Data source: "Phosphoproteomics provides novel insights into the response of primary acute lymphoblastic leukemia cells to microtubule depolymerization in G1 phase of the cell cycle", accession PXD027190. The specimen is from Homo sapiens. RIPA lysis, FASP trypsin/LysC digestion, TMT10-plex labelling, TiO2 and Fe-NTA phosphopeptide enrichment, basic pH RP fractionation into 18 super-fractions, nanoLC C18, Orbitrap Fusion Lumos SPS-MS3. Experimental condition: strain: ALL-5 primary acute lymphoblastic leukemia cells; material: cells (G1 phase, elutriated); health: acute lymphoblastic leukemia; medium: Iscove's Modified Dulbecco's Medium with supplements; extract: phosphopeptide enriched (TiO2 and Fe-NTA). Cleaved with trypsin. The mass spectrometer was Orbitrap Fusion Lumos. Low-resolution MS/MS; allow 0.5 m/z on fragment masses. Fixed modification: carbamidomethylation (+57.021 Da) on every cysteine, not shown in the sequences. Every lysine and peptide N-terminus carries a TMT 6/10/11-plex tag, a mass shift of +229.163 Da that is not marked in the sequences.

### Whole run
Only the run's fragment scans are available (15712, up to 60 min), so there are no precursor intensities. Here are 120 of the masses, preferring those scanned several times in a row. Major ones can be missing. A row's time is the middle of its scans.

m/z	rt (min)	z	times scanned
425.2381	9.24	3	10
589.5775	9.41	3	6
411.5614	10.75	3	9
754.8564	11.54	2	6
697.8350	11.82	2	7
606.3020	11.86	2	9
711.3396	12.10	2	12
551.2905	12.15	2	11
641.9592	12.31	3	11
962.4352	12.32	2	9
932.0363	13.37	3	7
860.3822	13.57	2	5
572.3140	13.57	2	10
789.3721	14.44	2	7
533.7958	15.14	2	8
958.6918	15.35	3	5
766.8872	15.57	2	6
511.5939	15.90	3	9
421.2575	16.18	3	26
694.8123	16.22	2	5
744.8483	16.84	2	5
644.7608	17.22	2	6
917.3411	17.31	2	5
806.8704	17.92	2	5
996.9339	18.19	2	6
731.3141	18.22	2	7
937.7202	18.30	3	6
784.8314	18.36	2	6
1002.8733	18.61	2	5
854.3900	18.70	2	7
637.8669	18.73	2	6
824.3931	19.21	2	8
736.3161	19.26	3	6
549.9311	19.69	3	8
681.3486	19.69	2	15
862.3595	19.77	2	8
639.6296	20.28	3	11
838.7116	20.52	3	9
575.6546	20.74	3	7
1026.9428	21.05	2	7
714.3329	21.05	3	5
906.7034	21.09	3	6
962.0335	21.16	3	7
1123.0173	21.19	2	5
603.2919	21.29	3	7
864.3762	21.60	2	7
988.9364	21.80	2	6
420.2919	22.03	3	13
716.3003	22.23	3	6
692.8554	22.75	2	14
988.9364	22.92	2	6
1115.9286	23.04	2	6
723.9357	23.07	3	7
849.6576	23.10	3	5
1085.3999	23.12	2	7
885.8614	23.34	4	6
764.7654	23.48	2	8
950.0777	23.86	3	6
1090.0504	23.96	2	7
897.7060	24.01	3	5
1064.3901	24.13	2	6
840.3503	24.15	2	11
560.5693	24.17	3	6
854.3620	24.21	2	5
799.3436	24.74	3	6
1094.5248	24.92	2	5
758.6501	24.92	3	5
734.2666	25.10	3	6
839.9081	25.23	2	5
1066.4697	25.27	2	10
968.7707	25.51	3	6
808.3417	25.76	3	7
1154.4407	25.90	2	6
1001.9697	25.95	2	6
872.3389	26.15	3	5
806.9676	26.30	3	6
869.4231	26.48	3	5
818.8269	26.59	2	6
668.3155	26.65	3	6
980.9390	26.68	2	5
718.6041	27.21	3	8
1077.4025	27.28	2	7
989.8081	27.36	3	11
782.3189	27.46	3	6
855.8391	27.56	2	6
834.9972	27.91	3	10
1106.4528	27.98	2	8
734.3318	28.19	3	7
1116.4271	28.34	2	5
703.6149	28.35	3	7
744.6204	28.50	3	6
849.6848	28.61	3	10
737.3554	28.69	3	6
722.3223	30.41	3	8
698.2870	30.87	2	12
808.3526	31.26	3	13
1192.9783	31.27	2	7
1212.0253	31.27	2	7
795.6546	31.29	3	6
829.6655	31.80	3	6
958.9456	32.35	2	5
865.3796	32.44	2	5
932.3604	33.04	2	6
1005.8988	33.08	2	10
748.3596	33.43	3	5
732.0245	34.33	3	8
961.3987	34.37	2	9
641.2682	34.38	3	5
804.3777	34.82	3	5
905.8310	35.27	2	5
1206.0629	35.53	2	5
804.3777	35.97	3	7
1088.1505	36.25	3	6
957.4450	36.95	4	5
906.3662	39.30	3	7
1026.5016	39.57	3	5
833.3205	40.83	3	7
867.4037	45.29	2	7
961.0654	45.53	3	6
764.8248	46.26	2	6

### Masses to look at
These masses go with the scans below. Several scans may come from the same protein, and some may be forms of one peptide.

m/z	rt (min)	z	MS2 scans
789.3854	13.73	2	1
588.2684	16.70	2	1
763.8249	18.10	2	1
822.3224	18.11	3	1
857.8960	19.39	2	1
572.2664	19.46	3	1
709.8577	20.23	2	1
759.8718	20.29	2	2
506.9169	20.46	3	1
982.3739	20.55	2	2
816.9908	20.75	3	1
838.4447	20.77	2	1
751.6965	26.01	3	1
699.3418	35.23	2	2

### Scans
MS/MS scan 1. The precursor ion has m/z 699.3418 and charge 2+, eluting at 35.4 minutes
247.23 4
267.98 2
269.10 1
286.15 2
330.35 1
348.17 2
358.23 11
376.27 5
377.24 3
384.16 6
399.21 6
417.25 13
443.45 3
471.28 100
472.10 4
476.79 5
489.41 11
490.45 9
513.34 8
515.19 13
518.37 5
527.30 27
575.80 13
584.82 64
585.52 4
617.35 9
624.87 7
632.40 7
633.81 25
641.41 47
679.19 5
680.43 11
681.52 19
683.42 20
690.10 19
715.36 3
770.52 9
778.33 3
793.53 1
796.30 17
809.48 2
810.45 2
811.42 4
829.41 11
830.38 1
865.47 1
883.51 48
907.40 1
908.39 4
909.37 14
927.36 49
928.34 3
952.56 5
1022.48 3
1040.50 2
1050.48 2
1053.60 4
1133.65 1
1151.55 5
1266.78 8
Leading candidate: QIPDSLS(ph)TDL, secure
Labelled peaks:
247.23 4 y2
267.98 2 unknown
269.10 1 unknown
286.15 2 unknown
330.35 1 unknown
348.17 2 y3
358.23 11 b1
376.27 5 unknown
377.24 3 unknown
384.16 6 unknown
399.21 6 unknown
417.25 13 y4-98
443.45 3 a2
471.28 100 b2
472.10 4 b2 M+1
476.79 5 unknown
489.41 11 unknown
490.45 9 unknown
513.34 8 unknown
515.19 13 y4
518.37 5 unknown
527.30 27 unknown
575.80 13 unknown
584.82 64 b9-98^2+
585.52 4 unknown
617.35 9 y6-98
624.87 7 unknown
632.40 7 unknown
633.81 25 unknown
641.41 47 unknown
679.19 5 unknown
680.43 11 unknown
681.52 19 unknown
683.42 20 b4
690.10 19 unknown
715.36 3 y6
770.52 9 b5
778.33 3 unknown
793.53 1 unknown
796.30 17 unknown
809.48 2 unknown
810.45 2 unknown
811.42 4 unknown
829.41 11 y8-98
830.38 1 unknown
865.47 1 b6-18
883.51 48 b6
907.40 1 unknown
908.39 4 unknown
909.37 14 y8-18
927.36 49 y8
928.34 3 y8 M+1
952.56 5 b7-98
1022.48 3 unknown
1040.50 2 y9
1050.48 2 b7
1053.60 4 b8-98
1133.65 1 b8-18
1151.55 5 b8
1266.78 8 b9

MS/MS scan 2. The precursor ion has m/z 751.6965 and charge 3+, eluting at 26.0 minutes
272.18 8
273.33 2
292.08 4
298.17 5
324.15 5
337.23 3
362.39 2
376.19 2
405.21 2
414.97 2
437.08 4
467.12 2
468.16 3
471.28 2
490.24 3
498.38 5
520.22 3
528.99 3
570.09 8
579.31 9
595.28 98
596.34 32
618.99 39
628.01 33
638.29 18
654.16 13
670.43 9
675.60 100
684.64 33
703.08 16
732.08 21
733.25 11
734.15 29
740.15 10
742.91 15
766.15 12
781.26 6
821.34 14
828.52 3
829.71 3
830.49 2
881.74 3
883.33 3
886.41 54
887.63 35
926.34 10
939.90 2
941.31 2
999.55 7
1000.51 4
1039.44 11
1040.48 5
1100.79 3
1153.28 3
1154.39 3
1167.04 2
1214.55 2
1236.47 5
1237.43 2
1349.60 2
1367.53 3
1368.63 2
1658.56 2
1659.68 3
Leading candidate: AS(ph)QSAGDINTIYQPPEPR, favoured; ASQS(ph)AGDINTIYQPPEPR, outside chance
The fragments leave the site open.
Labelled peaks under the best match:
272.18 8 y2
273.33 2 unknown
292.08 4 unknown
298.17 5 y5^2+
324.15 5 unknown
337.23 3 unknown
362.39 2 unknown
376.19 2 unknown
405.21 2 unknown
414.97 2 unknown
437.08 4 unknown
467.12 2 unknown
468.16 3 b2
471.28 2 unknown
490.24 3 unknown
498.38 5 unknown
520.22 3 unknown
528.99 3 unknown
570.09 8 unknown
579.31 9 unknown
595.28 98 y5
596.34 32 unknown
618.99 39 b10-18^2+
628.01 33 b10^2+
638.29 18 unknown
654.16 13 unknown
670.43 9 unknown
675.60 100 b11-18^2+
684.64 33 b11^2+
703.08 16 unknown
732.08 21 unknown
733.25 11 unknown
734.15 29 unknown
740.15 10 unknown
742.91 15 unknown
766.15 12 b12^2+
781.26 6 unknown
821.34 14 unknown
828.52 3 b7-98
829.71 3 unknown
830.49 2 unknown
881.74 3 unknown
883.33 3 unknown
886.41 54 y7
887.63 35 unknown
926.34 10 b7
939.90 2 unknown
941.31 2 unknown
999.55 7 y8
1000.51 4 y8 M+1
1039.44 11 b8
1040.48 5 b8 M+1
1100.79 3 unknown
1153.28 3 unknown
1154.39 3 unknown
1167.04 2 unknown
1214.55 2 y10
1236.47 5 b10-18
1237.43 2 b10-18 M+1
1349.60 2 b11-18
1367.53 3 b11
1368.63 2 b11 M+1
1658.56 2 unknown
1659.68 3 unknown

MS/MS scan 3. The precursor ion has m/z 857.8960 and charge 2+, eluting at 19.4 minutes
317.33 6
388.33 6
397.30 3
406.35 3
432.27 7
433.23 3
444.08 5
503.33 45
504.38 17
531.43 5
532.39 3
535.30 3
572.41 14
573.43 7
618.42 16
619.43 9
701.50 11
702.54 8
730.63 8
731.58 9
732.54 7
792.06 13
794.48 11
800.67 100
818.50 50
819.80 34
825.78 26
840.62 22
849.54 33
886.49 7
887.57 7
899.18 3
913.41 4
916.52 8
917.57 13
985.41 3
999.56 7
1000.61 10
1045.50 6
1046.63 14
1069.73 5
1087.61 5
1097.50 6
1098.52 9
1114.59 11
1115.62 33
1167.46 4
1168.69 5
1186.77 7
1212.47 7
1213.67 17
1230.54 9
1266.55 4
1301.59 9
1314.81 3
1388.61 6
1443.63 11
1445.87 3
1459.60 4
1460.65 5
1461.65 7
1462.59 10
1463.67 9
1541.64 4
Leading candidate: SADS(ph)ENALSVQER, secure
Labelled peaks:
317.33 6 b1
388.33 6 b2
397.30 3 unknown
406.35 3 unknown
432.27 7 y3
433.23 3 unknown
444.08 5 unknown
503.33 45 b3
504.38 17 b3 M+1
531.43 5 y4
532.39 3 unknown
535.30 3 unknown
572.41 14 b4-98
573.43 7 b4-98 M+1
618.42 16 y5
619.43 9 unknown
701.50 11 b5-98
702.54 8 unknown
730.63 8 unknown
731.58 9 y6
732.54 7 unknown
792.06 13 unknown
794.48 11 unknown
800.67 100 unknown
818.50 50 unknown
819.80 34 unknown
825.78 26 unknown
840.62 22 unknown
849.54 33 unknown
886.49 7 b7-98
887.57 7 unknown
899.18 3 unknown
913.41 4 b6
916.52 8 y8
917.57 13 unknown
985.41 3 unknown
999.56 7 b8-98
1000.61 10 unknown
1045.50 6 y9
1046.63 14 unknown
1069.73 5 unknown
1087.61 5 unknown
1097.50 6 b8
1098.52 9 unknown
1114.59 11 y10-98
1115.62 33 unknown
1167.46 4 b9-17
1168.69 5 unknown
1186.77 7 unknown
1212.47 7 y10
1213.67 17 unknown
1230.54 9 unknown
1266.55 4 b10-17
1301.59 9 unknown
1314.81 3 unknown
1388.61 6 unknown
1443.63 11 unknown
1445.87 3 unknown
1459.60 4 unknown
1460.65 5 unknown
1461.65 7 unknown
1462.59 10 unknown
1463.67 9 unknown
1541.64 4 unknown

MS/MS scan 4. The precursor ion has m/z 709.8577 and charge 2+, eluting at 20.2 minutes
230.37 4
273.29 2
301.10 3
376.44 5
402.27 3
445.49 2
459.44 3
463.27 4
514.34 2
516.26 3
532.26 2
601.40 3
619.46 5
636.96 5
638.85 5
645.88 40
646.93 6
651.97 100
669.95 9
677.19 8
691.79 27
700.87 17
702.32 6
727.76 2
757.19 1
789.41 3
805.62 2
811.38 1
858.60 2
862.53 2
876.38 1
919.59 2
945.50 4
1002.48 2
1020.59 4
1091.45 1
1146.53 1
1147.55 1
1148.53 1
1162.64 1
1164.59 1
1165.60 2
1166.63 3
Leading candidate: ATGGWSS(ph)SK, uncertain; ATGGWSSS(ph)K, uncertain
The fragments leave the site open.
Labelled peaks under the best match:
230.37 4 unknown
273.29 2 unknown
301.10 3 b1
376.44 5 y1
402.27 3 b2
445.49 2 unknown
459.44 3 b3
463.27 4 y2
514.34 2 unknown
516.26 3 b4
532.26 2 y3-98
601.40 3 unknown
619.46 5 y4-98
636.96 5 unknown
638.85 5 unknown
645.88 40 unknown
646.93 6 unknown
651.97 100 unknown
669.95 9 unknown
677.19 8 unknown
691.79 27 unknown
700.87 17 p-18^2+
702.32 6 b5
727.76 2 unknown
757.19 1 unknown
789.41 3 b6
805.62 2 unknown
811.38 1 unknown
858.60 2 b7-98
862.53 2 y6-98
876.38 1 unknown
919.59 2 y7-98
945.50 4 b8-98
1002.48 2 unknown
1020.59 4 y8-98
1091.45 1 unknown
1146.53 1 unknown
1147.55 1 unknown
1148.53 1 unknown
1162.64 1 unknown
1164.59 1 unknown
1165.60 2 unknown
1166.63 3 unknown

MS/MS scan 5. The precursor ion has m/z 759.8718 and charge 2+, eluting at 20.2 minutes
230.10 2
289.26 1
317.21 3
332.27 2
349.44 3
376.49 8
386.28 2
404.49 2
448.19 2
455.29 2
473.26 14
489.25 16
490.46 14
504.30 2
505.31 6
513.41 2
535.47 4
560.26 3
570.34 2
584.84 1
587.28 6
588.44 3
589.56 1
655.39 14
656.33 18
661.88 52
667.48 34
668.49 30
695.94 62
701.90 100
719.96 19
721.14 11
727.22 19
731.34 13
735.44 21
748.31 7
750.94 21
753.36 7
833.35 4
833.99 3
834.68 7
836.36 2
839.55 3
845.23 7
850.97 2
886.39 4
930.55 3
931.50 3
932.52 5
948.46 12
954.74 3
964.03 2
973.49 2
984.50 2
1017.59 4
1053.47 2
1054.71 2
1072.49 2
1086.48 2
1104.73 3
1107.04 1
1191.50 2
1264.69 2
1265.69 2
Leading candidate: SSS(ph)SVGGLSVSSR, uncertain; SSSS(ph)VGGLSVSSR, outside chance; SS(ph)SSVGGLSVSSR, outside chance
The fragments leave the site open.
Labelled peaks under the best match:
230.10 2 unknown
289.26 1 a1
317.21 3 b1
332.27 2 y3-17
349.44 3 unknown
376.49 8 unknown
386.28 2 unknown
404.49 2 unknown
448.19 2 unknown
455.29 2 unknown
473.26 14 b3-98
489.25 16 unknown
490.46 14 unknown
504.30 2 unknown
505.31 6 unknown
513.41 2 unknown
535.47 4 y5
560.26 3 b4-98
570.34 2 unknown
584.84 1 unknown
587.28 6 unknown
588.44 3 unknown
589.56 1 unknown
655.39 14 unknown
656.33 18 unknown
661.88 52 unknown
667.48 34 unknown
668.49 30 unknown
695.94 62 unknown
701.90 100 unknown
719.96 19 unknown
721.14 11 unknown
727.22 19 unknown
731.34 13 unknown
735.44 21 unknown
748.31 7 unknown
750.94 21 p-18^2+
753.36 7 unknown
833.35 4 unknown
833.99 3 unknown
834.68 7 unknown
836.36 2 unknown
839.55 3 unknown
845.23 7 unknown
850.97 2 unknown
886.39 4 b8-98
930.55 3 y10-18
931.50 3 y10-17
932.52 5 unknown
948.46 12 y10
954.74 3 unknown
964.03 2 unknown
973.49 2 b9-98
984.50 2 b8
1017.59 4 y11-98
1053.47 2 b9-18
1054.71 2 unknown
1072.49 2 b10-98
1086.48 2 unknown
1104.73 3 y12-98
1107.04 1 unknown
1191.50 2 unknown
1264.69 2 unknown
1265.69 2 unknown

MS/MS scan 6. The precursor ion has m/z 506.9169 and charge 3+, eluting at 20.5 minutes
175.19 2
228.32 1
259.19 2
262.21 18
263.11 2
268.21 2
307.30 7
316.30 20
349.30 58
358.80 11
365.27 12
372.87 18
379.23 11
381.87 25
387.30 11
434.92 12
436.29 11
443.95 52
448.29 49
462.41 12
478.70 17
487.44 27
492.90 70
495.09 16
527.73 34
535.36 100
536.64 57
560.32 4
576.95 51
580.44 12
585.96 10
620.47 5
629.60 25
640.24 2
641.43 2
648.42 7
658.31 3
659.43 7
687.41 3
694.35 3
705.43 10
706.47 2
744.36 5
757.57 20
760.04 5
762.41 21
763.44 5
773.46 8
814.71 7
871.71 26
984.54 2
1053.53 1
Leading candidate: SS(ph)SSVGGLSVSSR, uncertain; S(ph)SSSVGGLSVSSR, outside chance; SSS(ph)SVGGLSVSSR, outside chance; SSSS(ph)VGGLSVSSR, outside chance
The fragments leave the site open.
Labelled peaks under the best match:
175.19 2 y1
228.32 1 unknown
259.19 2 unknown
262.21 18 y2
263.11 2 unknown
268.21 2 y5^2+
307.30 7 unknown
316.30 20 unknown
349.30 58 y3
358.80 11 b6-98^2+
365.27 12 unknown
372.87 18 y8-18^2+
379.23 11 b5^2+
381.87 25 y8^2+
387.30 11 b7-98^2+
434.92 12 unknown
436.29 11 b7^2+
443.95 52 b8-98^2+
448.29 49 y4
462.41 12 unknown
478.70 17 unknown
487.44 27 b9-98^2+
492.90 70 b8^2+
495.09 16 unknown
527.73 34 unknown
535.36 100 y5
536.64 57 b9^2+
560.32 4 b4-98
576.95 51 b10-18^2+
580.44 12 b11-98^2+
585.96 10 b10^2+
620.47 5 b11-18^2+
629.60 25 b11^2+
640.24 2 unknown
641.43 2 unknown
648.42 7 y6
658.31 3 b4
659.43 7 b5-98
687.41 3 y7-18
694.35 3 unknown
705.43 10 y7
706.47 2 y7 M+1
744.36 5 unknown
757.57 20 b5
760.04 5 unknown
762.41 21 y8
763.44 5 y8 M+1
773.46 8 b7-98
814.71 7 unknown
871.71 26 unknown
984.54 2 b8
1053.53 1 unknown

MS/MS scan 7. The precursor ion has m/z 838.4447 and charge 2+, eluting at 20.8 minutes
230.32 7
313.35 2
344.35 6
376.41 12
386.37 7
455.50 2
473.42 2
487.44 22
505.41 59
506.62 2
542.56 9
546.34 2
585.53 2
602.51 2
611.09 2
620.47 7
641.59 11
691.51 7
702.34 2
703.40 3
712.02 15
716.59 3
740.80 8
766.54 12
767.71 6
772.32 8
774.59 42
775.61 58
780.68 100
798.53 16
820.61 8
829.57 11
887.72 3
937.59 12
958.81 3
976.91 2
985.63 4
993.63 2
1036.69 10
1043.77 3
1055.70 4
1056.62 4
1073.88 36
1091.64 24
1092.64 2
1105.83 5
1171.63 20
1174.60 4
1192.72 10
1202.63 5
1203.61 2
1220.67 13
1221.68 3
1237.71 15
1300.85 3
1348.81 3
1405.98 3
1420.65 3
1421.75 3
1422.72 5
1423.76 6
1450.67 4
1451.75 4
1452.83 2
Leading candidate: RSS(ph)VVFADEK, probable; RS(ph)SVVFADEK, outside chance
The fragments leave the site open.
Labelled peaks under the best match:
230.32 7 unknown
313.35 2 unknown
344.35 6 unknown
376.41 12 y1
386.37 7 b1
455.50 2 unknown
473.42 2 b2
487.44 22 y2-18
505.41 59 y2
506.62 2 unknown
542.56 9 b3-98
546.34 2 unknown
585.53 2 unknown
602.51 2 unknown
611.09 2 unknown
620.47 7 y3
641.59 11 b4-98
691.51 7 y4
702.34 2 unknown
703.40 3 unknown
712.02 15 unknown
716.59 3 unknown
740.80 8 unknown
766.54 12 unknown
767.71 6 unknown
772.32 8 unknown
774.59 42 unknown
775.61 58 unknown
780.68 100 unknown
798.53 16 unknown
820.61 8 b5-18 or y5-18
829.57 11 p-18^2+
887.72 3 b6-98
937.59 12 y6
958.81 3 b7-98
976.91 2 unknown
985.63 4 b6
993.63 2 unknown
1036.69 10 y7
1043.77 3 unknown
1055.70 4 unknown
1056.62 4 b7
1073.88 36 unknown
1091.64 24 unknown
1092.64 2 unknown
1105.83 5 y8-98
1171.63 20 b8
1174.60 4 unknown
1192.72 10 y9-98
1202.63 5 b9-98
1203.61 2 unknown
1220.67 13 unknown
1221.68 3 unknown
1237.71 15 unknown
1300.85 3 unknown
1348.81 3 unknown
1405.98 3 unknown
1420.65 3 unknown
1421.75 3 unknown
1422.72 5 unknown
1423.76 6 unknown
1450.67 4 unknown
1451.75 4 unknown
1452.83 2 unknown

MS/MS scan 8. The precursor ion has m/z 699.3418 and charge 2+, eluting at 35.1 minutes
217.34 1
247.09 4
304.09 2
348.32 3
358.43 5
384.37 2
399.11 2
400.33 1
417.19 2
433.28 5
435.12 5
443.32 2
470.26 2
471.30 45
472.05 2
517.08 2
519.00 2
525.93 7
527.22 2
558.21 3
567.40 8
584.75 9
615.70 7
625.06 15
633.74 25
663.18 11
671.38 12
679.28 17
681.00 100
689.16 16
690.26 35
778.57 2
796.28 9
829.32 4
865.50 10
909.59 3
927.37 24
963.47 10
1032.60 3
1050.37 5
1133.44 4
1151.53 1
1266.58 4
The same precursor as scan 1 and at about the same time. A modification may sit on another residue here, which would move the fragments between the two sites. The peaks in common include that scan's b2, b7, b8, b9, y2, y3 and y8.
Leading candidate: QIPDS(ph)LSTDL, secure
Labelled peaks:
217.34 1 unknown
247.09 4 y2
304.09 2 unknown
348.32 3 y3
358.43 5 unknown
384.37 2 unknown
399.11 2 unknown
400.33 1 unknown
417.19 2 y4-18
433.28 5 unknown
435.12 5 y4
443.32 2 a2
470.26 2 unknown
471.30 45 b2
472.05 2 unknown
517.08 2 unknown
519.00 2 unknown
525.93 7 unknown
527.22 2 unknown
558.21 3 unknown
567.40 8 unknown
584.75 9 unknown
615.70 7 unknown
625.06 15 unknown
633.74 25 unknown
663.18 11 unknown
671.38 12 unknown
679.28 17 unknown
681.00 100 unknown
689.16 16 unknown
690.26 35 p-18^2+
778.57 2 unknown
796.28 9 unknown
829.32 4 y8-98
865.50 10 b6-98
909.59 3 unknown
927.37 24 y8
963.47 10 b6
1032.60 3 b7-18
1050.37 5 b7
1133.44 4 b8-18
1151.53 1 b8
1266.58 4 b9

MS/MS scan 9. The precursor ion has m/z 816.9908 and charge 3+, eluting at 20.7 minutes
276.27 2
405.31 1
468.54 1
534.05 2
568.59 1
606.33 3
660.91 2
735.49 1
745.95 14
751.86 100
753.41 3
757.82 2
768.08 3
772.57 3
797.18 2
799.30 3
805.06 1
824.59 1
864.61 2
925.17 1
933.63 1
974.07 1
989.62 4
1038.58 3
Leading candidate: NFDEES(ph)NAS(ph)MSTARDETR, favoured; NFDEES(ph)NASMS(ph)TARDETR, outside chance
The fragments leave the site open.
Labelled peaks under the best match:
276.27 2 y2
405.31 1 y3
468.54 1 unknown
534.05 2 y9^2+
568.59 1 unknown
606.33 3 b3
660.91 2 unknown
735.49 1 b4
745.95 14 unknown
751.86 100 b11-98^2+
753.41 3 unknown
757.82 2 b10^2+
768.08 3 unknown
772.57 3 unknown
797.18 2 unknown
799.30 3 unknown
805.06 1 unknown
824.59 1 unknown
864.61 2 b5
925.17 1 unknown
933.63 1 unknown
974.07 1 unknown
989.62 4 unknown
1038.58 3 b16-98^2+

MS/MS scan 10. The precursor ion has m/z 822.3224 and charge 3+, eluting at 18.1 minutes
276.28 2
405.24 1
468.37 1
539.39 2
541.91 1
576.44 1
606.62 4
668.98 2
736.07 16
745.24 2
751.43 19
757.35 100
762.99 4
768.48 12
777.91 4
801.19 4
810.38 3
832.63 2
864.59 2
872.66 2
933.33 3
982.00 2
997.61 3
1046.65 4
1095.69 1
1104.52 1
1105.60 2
Leading candidate: NFDEES(ph)NAS(ph)M(ox)STARDETR, favoured; NFDEES(ph)NASM(ox)S(ph)TARDETR, outside chance
The fragments leave the site open.
Labelled peaks under the best match:
276.28 2 y2
405.24 1 unknown
468.37 1 unknown
539.39 2 unknown
541.91 1 unknown
576.44 1 unknown
606.62 4 b3
668.98 2 unknown
736.07 16 unknown
745.24 2 unknown
751.43 19 unknown
757.35 100 unknown
762.99 4 unknown
768.48 12 unknown
777.91 4 unknown
801.19 4 unknown
810.38 3 unknown
832.63 2 unknown
864.59 2 unknown
872.66 2 unknown
933.33 3 b6-98
982.00 2 unknown
997.61 3 unknown
1046.65 4 b16-98^2+
1095.69 1 unknown
1104.52 1 unknown
1105.60 2 unknown

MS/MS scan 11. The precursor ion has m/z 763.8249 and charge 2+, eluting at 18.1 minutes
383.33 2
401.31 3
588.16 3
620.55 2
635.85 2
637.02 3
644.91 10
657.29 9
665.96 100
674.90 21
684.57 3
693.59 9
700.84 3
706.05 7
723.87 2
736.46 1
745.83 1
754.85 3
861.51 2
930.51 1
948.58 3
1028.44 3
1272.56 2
Leading candidate: CFRS(ph)VS(ph)PER, probable
Labelled peaks:
383.33 2 unknown
401.31 3 y3
588.16 3 unknown
620.55 2 unknown
635.85 2 unknown
637.02 3 unknown
644.91 10 unknown
657.29 9 unknown
665.96 100 unknown
674.90 21 unknown
684.57 3 unknown
693.59 9 b3
700.84 3 unknown
706.05 7 unknown
723.87 2 unknown
736.46 1 y6-98
745.83 1 unknown
754.85 3 p-18^2+
861.51 2 b5-98
930.51 1 unknown
948.58 3 unknown
1028.44 3 b6-98
1272.56 2 unknown

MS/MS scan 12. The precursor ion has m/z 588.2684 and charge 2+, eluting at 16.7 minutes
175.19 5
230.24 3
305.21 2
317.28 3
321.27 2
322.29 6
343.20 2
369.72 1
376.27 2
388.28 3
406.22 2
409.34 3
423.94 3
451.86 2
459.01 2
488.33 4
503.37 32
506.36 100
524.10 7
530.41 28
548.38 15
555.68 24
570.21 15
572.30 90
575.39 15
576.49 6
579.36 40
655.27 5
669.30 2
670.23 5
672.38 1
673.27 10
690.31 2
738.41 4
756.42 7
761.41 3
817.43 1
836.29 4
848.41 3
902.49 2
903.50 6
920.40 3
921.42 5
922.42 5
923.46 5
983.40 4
Leading candidate: SADS(ph)PSFR, secure
Labelled peaks:
175.19 5 y1
230.24 3 unknown
305.21 2 y2-17
317.28 3 b1
321.27 2 unknown
322.29 6 y2
343.20 2 unknown
369.72 1 unknown
376.27 2 unknown
388.28 3 b2
406.22 2 unknown
409.34 3 y3
423.94 3 unknown
451.86 2 unknown
459.01 2 unknown
488.33 4 y4-18
503.37 32 b3
506.36 100 y4
524.10 7 unknown
530.41 28 unknown
548.38 15 unknown
555.68 24 unknown
570.21 15 unknown
572.30 90 b4-98
575.39 15 y5-98
576.49 6 y5-98 M+1
579.36 40 p-18^2+
655.27 5 y5-18
669.30 2 b5-98
670.23 5 b4
672.38 1 unknown
673.27 10 y5
690.31 2 y6-98
738.41 4 unknown
756.42 7 b6-98
761.41 3 y7-98
817.43 1 unknown
836.29 4 unknown
848.41 3 unknown
902.49 2 unknown
903.50 6 b7-98
920.40 3 unknown
921.42 5 unknown
922.42 5 unknown
923.46 5 unknown
983.40 4 b7-18

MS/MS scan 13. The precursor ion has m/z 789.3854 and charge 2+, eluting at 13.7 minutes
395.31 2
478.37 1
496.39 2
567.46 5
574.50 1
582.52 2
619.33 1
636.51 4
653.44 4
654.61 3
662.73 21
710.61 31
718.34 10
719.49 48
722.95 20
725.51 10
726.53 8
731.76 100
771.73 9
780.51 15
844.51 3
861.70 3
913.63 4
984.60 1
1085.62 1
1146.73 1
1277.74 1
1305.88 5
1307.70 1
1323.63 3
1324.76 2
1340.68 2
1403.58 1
Leading candidate: SSGLRNS(ph)ATGYR, favoured
Labelled peaks:
395.31 2 y3
478.37 1 y4-18
496.39 2 y4
567.46 5 y5
574.50 1 b4
582.52 2 unknown
619.33 1 unknown
636.51 4 y6-98
653.44 4 b11-98^2+
654.61 3 unknown
662.73 21 unknown
710.61 31 unknown
718.34 10 unknown
719.49 48 unknown
722.95 20 unknown
725.51 10 unknown
726.53 8 unknown
731.76 100 unknown
771.73 9 unknown
780.51 15 p-18^2+
844.51 3 b6
861.70 3 unknown
913.63 4 b7-98
984.60 1 b8-98
1085.62 1 b9-98
1146.73 1 unknown
1277.74 1 unknown
1305.88 5 b11-98
1307.70 1 unknown
1323.63 3 unknown
1324.76 2 unknown
1340.68 2 unknown
1403.58 1 unknown

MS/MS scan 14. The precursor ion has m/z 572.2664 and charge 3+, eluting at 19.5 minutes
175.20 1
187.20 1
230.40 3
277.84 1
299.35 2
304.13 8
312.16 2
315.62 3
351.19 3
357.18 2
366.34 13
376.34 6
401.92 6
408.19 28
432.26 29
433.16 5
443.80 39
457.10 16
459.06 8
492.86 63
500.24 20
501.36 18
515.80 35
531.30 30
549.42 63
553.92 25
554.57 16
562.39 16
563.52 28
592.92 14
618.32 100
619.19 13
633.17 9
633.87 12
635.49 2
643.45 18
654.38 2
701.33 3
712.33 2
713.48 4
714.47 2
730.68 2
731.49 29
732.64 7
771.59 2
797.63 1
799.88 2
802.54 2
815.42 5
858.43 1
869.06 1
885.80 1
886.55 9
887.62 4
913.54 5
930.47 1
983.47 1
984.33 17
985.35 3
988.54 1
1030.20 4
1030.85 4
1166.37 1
Leading candidate: S(ph)ADSENALSVQER, uncertain; SADS(ph)ENALSVQER, uncertain
The fragments leave the site open.
Labelled peaks under the best match:
175.20 1 unknown
187.20 1 unknown
230.40 3 unknown
277.84 1 unknown
299.35 2 unknown
304.13 8 y2
312.16 2 unknown
315.62 3 unknown
351.19 3 b5-98^2+
357.18 2 y6-18^2+
366.34 13 y6^2+
376.34 6 unknown
401.92 6 y7^2+
408.19 28 b6-98^2+
432.26 29 y3
433.16 5 y3 M+1
443.80 39 b7-98^2+
457.10 16 b6^2+
459.06 8 y8^2+
492.86 63 b7^2+
500.24 20 b8-98^2+
501.36 18 unknown
515.80 35 unknown
531.30 30 y4
549.42 63 b8^2+
553.92 25 unknown
554.57 16 unknown
562.39 16 unknown
563.52 28 unknown
592.92 14 b9^2+
618.32 100 y5
619.19 13 y5 M+1
633.17 9 unknown
633.87 12 unknown
635.49 2 unknown
643.45 18 unknown
654.38 2 unknown
701.33 3 b5-98
712.33 2 unknown
713.48 4 y6-18
714.47 2 y6-18 M+1
730.68 2 unknown
731.49 29 y6
732.64 7 y6 M+1
771.59 2 unknown
797.63 1 unknown
799.88 2 unknown
802.54 2 y7
815.42 5 b6-98
858.43 1 unknown
869.06 1 unknown
885.80 1 unknown
886.55 9 unknown
887.62 4 unknown
913.54 5 b6
930.47 1 unknown
983.47 1 unknown
984.33 17 b7
985.35 3 b7 M+1
988.54 1 unknown
1030.20 4 unknown
1030.85 4 unknown
1166.37 1 unknown

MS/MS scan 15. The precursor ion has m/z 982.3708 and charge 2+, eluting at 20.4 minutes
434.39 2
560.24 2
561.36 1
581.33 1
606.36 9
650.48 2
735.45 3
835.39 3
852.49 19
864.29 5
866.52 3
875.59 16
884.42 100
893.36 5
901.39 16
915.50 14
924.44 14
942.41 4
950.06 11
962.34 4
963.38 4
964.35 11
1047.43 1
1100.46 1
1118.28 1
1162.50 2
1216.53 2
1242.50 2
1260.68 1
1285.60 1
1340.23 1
Leading candidate: NFDEES(ph)NAS(ph)M(ox)STAR, probable
Labelled peaks:
434.39 2 y4
560.24 2 unknown
561.36 1 unknown
581.33 1 y5
606.36 9 b3
650.48 2 y6-98
735.45 3 b4
835.39 3 y8-98
852.49 19 unknown
864.29 5 unknown
866.52 3 unknown
875.59 16 unknown
884.42 100 unknown
893.36 5 unknown
901.39 16 unknown
915.50 14 y8-18
924.44 14 unknown
942.41 4 unknown
950.06 11 unknown
962.34 4 unknown
963.38 4 unknown
964.35 11 unknown
1047.43 1 b7-98
1100.46 1 unknown
1118.28 1 unknown
1162.50 2 unknown
1216.53 2 b8
1242.50 2 unknown
1260.68 1 unknown
1285.60 1 b9-98
1340.23 1 unknown

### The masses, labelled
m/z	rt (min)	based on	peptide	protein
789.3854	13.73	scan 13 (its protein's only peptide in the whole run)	SSGLRNS(ph)ATGYR (uncertain)	LNPEP, if the peptide is right (rests on one peptide)
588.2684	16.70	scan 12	SADS(ph)PSFR	MAP3K3
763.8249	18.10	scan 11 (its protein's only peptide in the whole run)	CFRS(ph)VS(ph)PER	ZNF638 (rests on one peptide)
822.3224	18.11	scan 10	NFDEES(ph)NAS(ph)M(ox)STARDETR (site uncertain)	CHD7
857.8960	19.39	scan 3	SADS(ph)ENALSVQER	MAP3K3
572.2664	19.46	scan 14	S(ph)ADSENALSVQER (site uncertain)	MAP3K3
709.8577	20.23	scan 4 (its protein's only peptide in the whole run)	ATGGWSS(ph)SK (site uncertain)	BAHD1 (rests on one peptide)
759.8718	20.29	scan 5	SSS(ph)SVGGLSVSSR (site uncertain)	DOCK2
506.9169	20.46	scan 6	SS(ph)SSVGGLSVSSR (site uncertain)	DOCK2
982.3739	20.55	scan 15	NFDEES(ph)NAS(ph)M(ox)STAR	CHD7
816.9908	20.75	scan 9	NFDEES(ph)NAS(ph)MSTARDETR (uncertain)	CHD7, if the peptide is right
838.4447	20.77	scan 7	RSS(ph)VVFADEK (site uncertain)	DOCK2
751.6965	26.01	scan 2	AS(ph)QSAGDINTIYQPPEPR (site uncertain)	MAP3K3
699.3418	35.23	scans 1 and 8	QIPDS(ph)LSTDL	DOCK2

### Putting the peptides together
- Scans 1, 5, 6, 7 and 8: 3 peptides of Dedicator of cytokinesis protein 2 (DOCK2, Q92608). These scans cover residues 585-597, 1704-1713 and 1821-1830 of its 1830 residues.
- Scans 2, 3, 12 and 14: 3 peptides of Mitogen-activated protein kinase kinase kinase 3 (MAP3K3, Q99759). These scans cover residues 144-161, 234-241 and 337-349 of its 626 residues.
- Scans 10 and 15: 2 peptides of Chromodomain-helicase-DNA-binding protein 7 (CHD7, Q9P2D1). These scans cover residues 2267-2284 of its 2997 residues. Scan 9 may belong here too.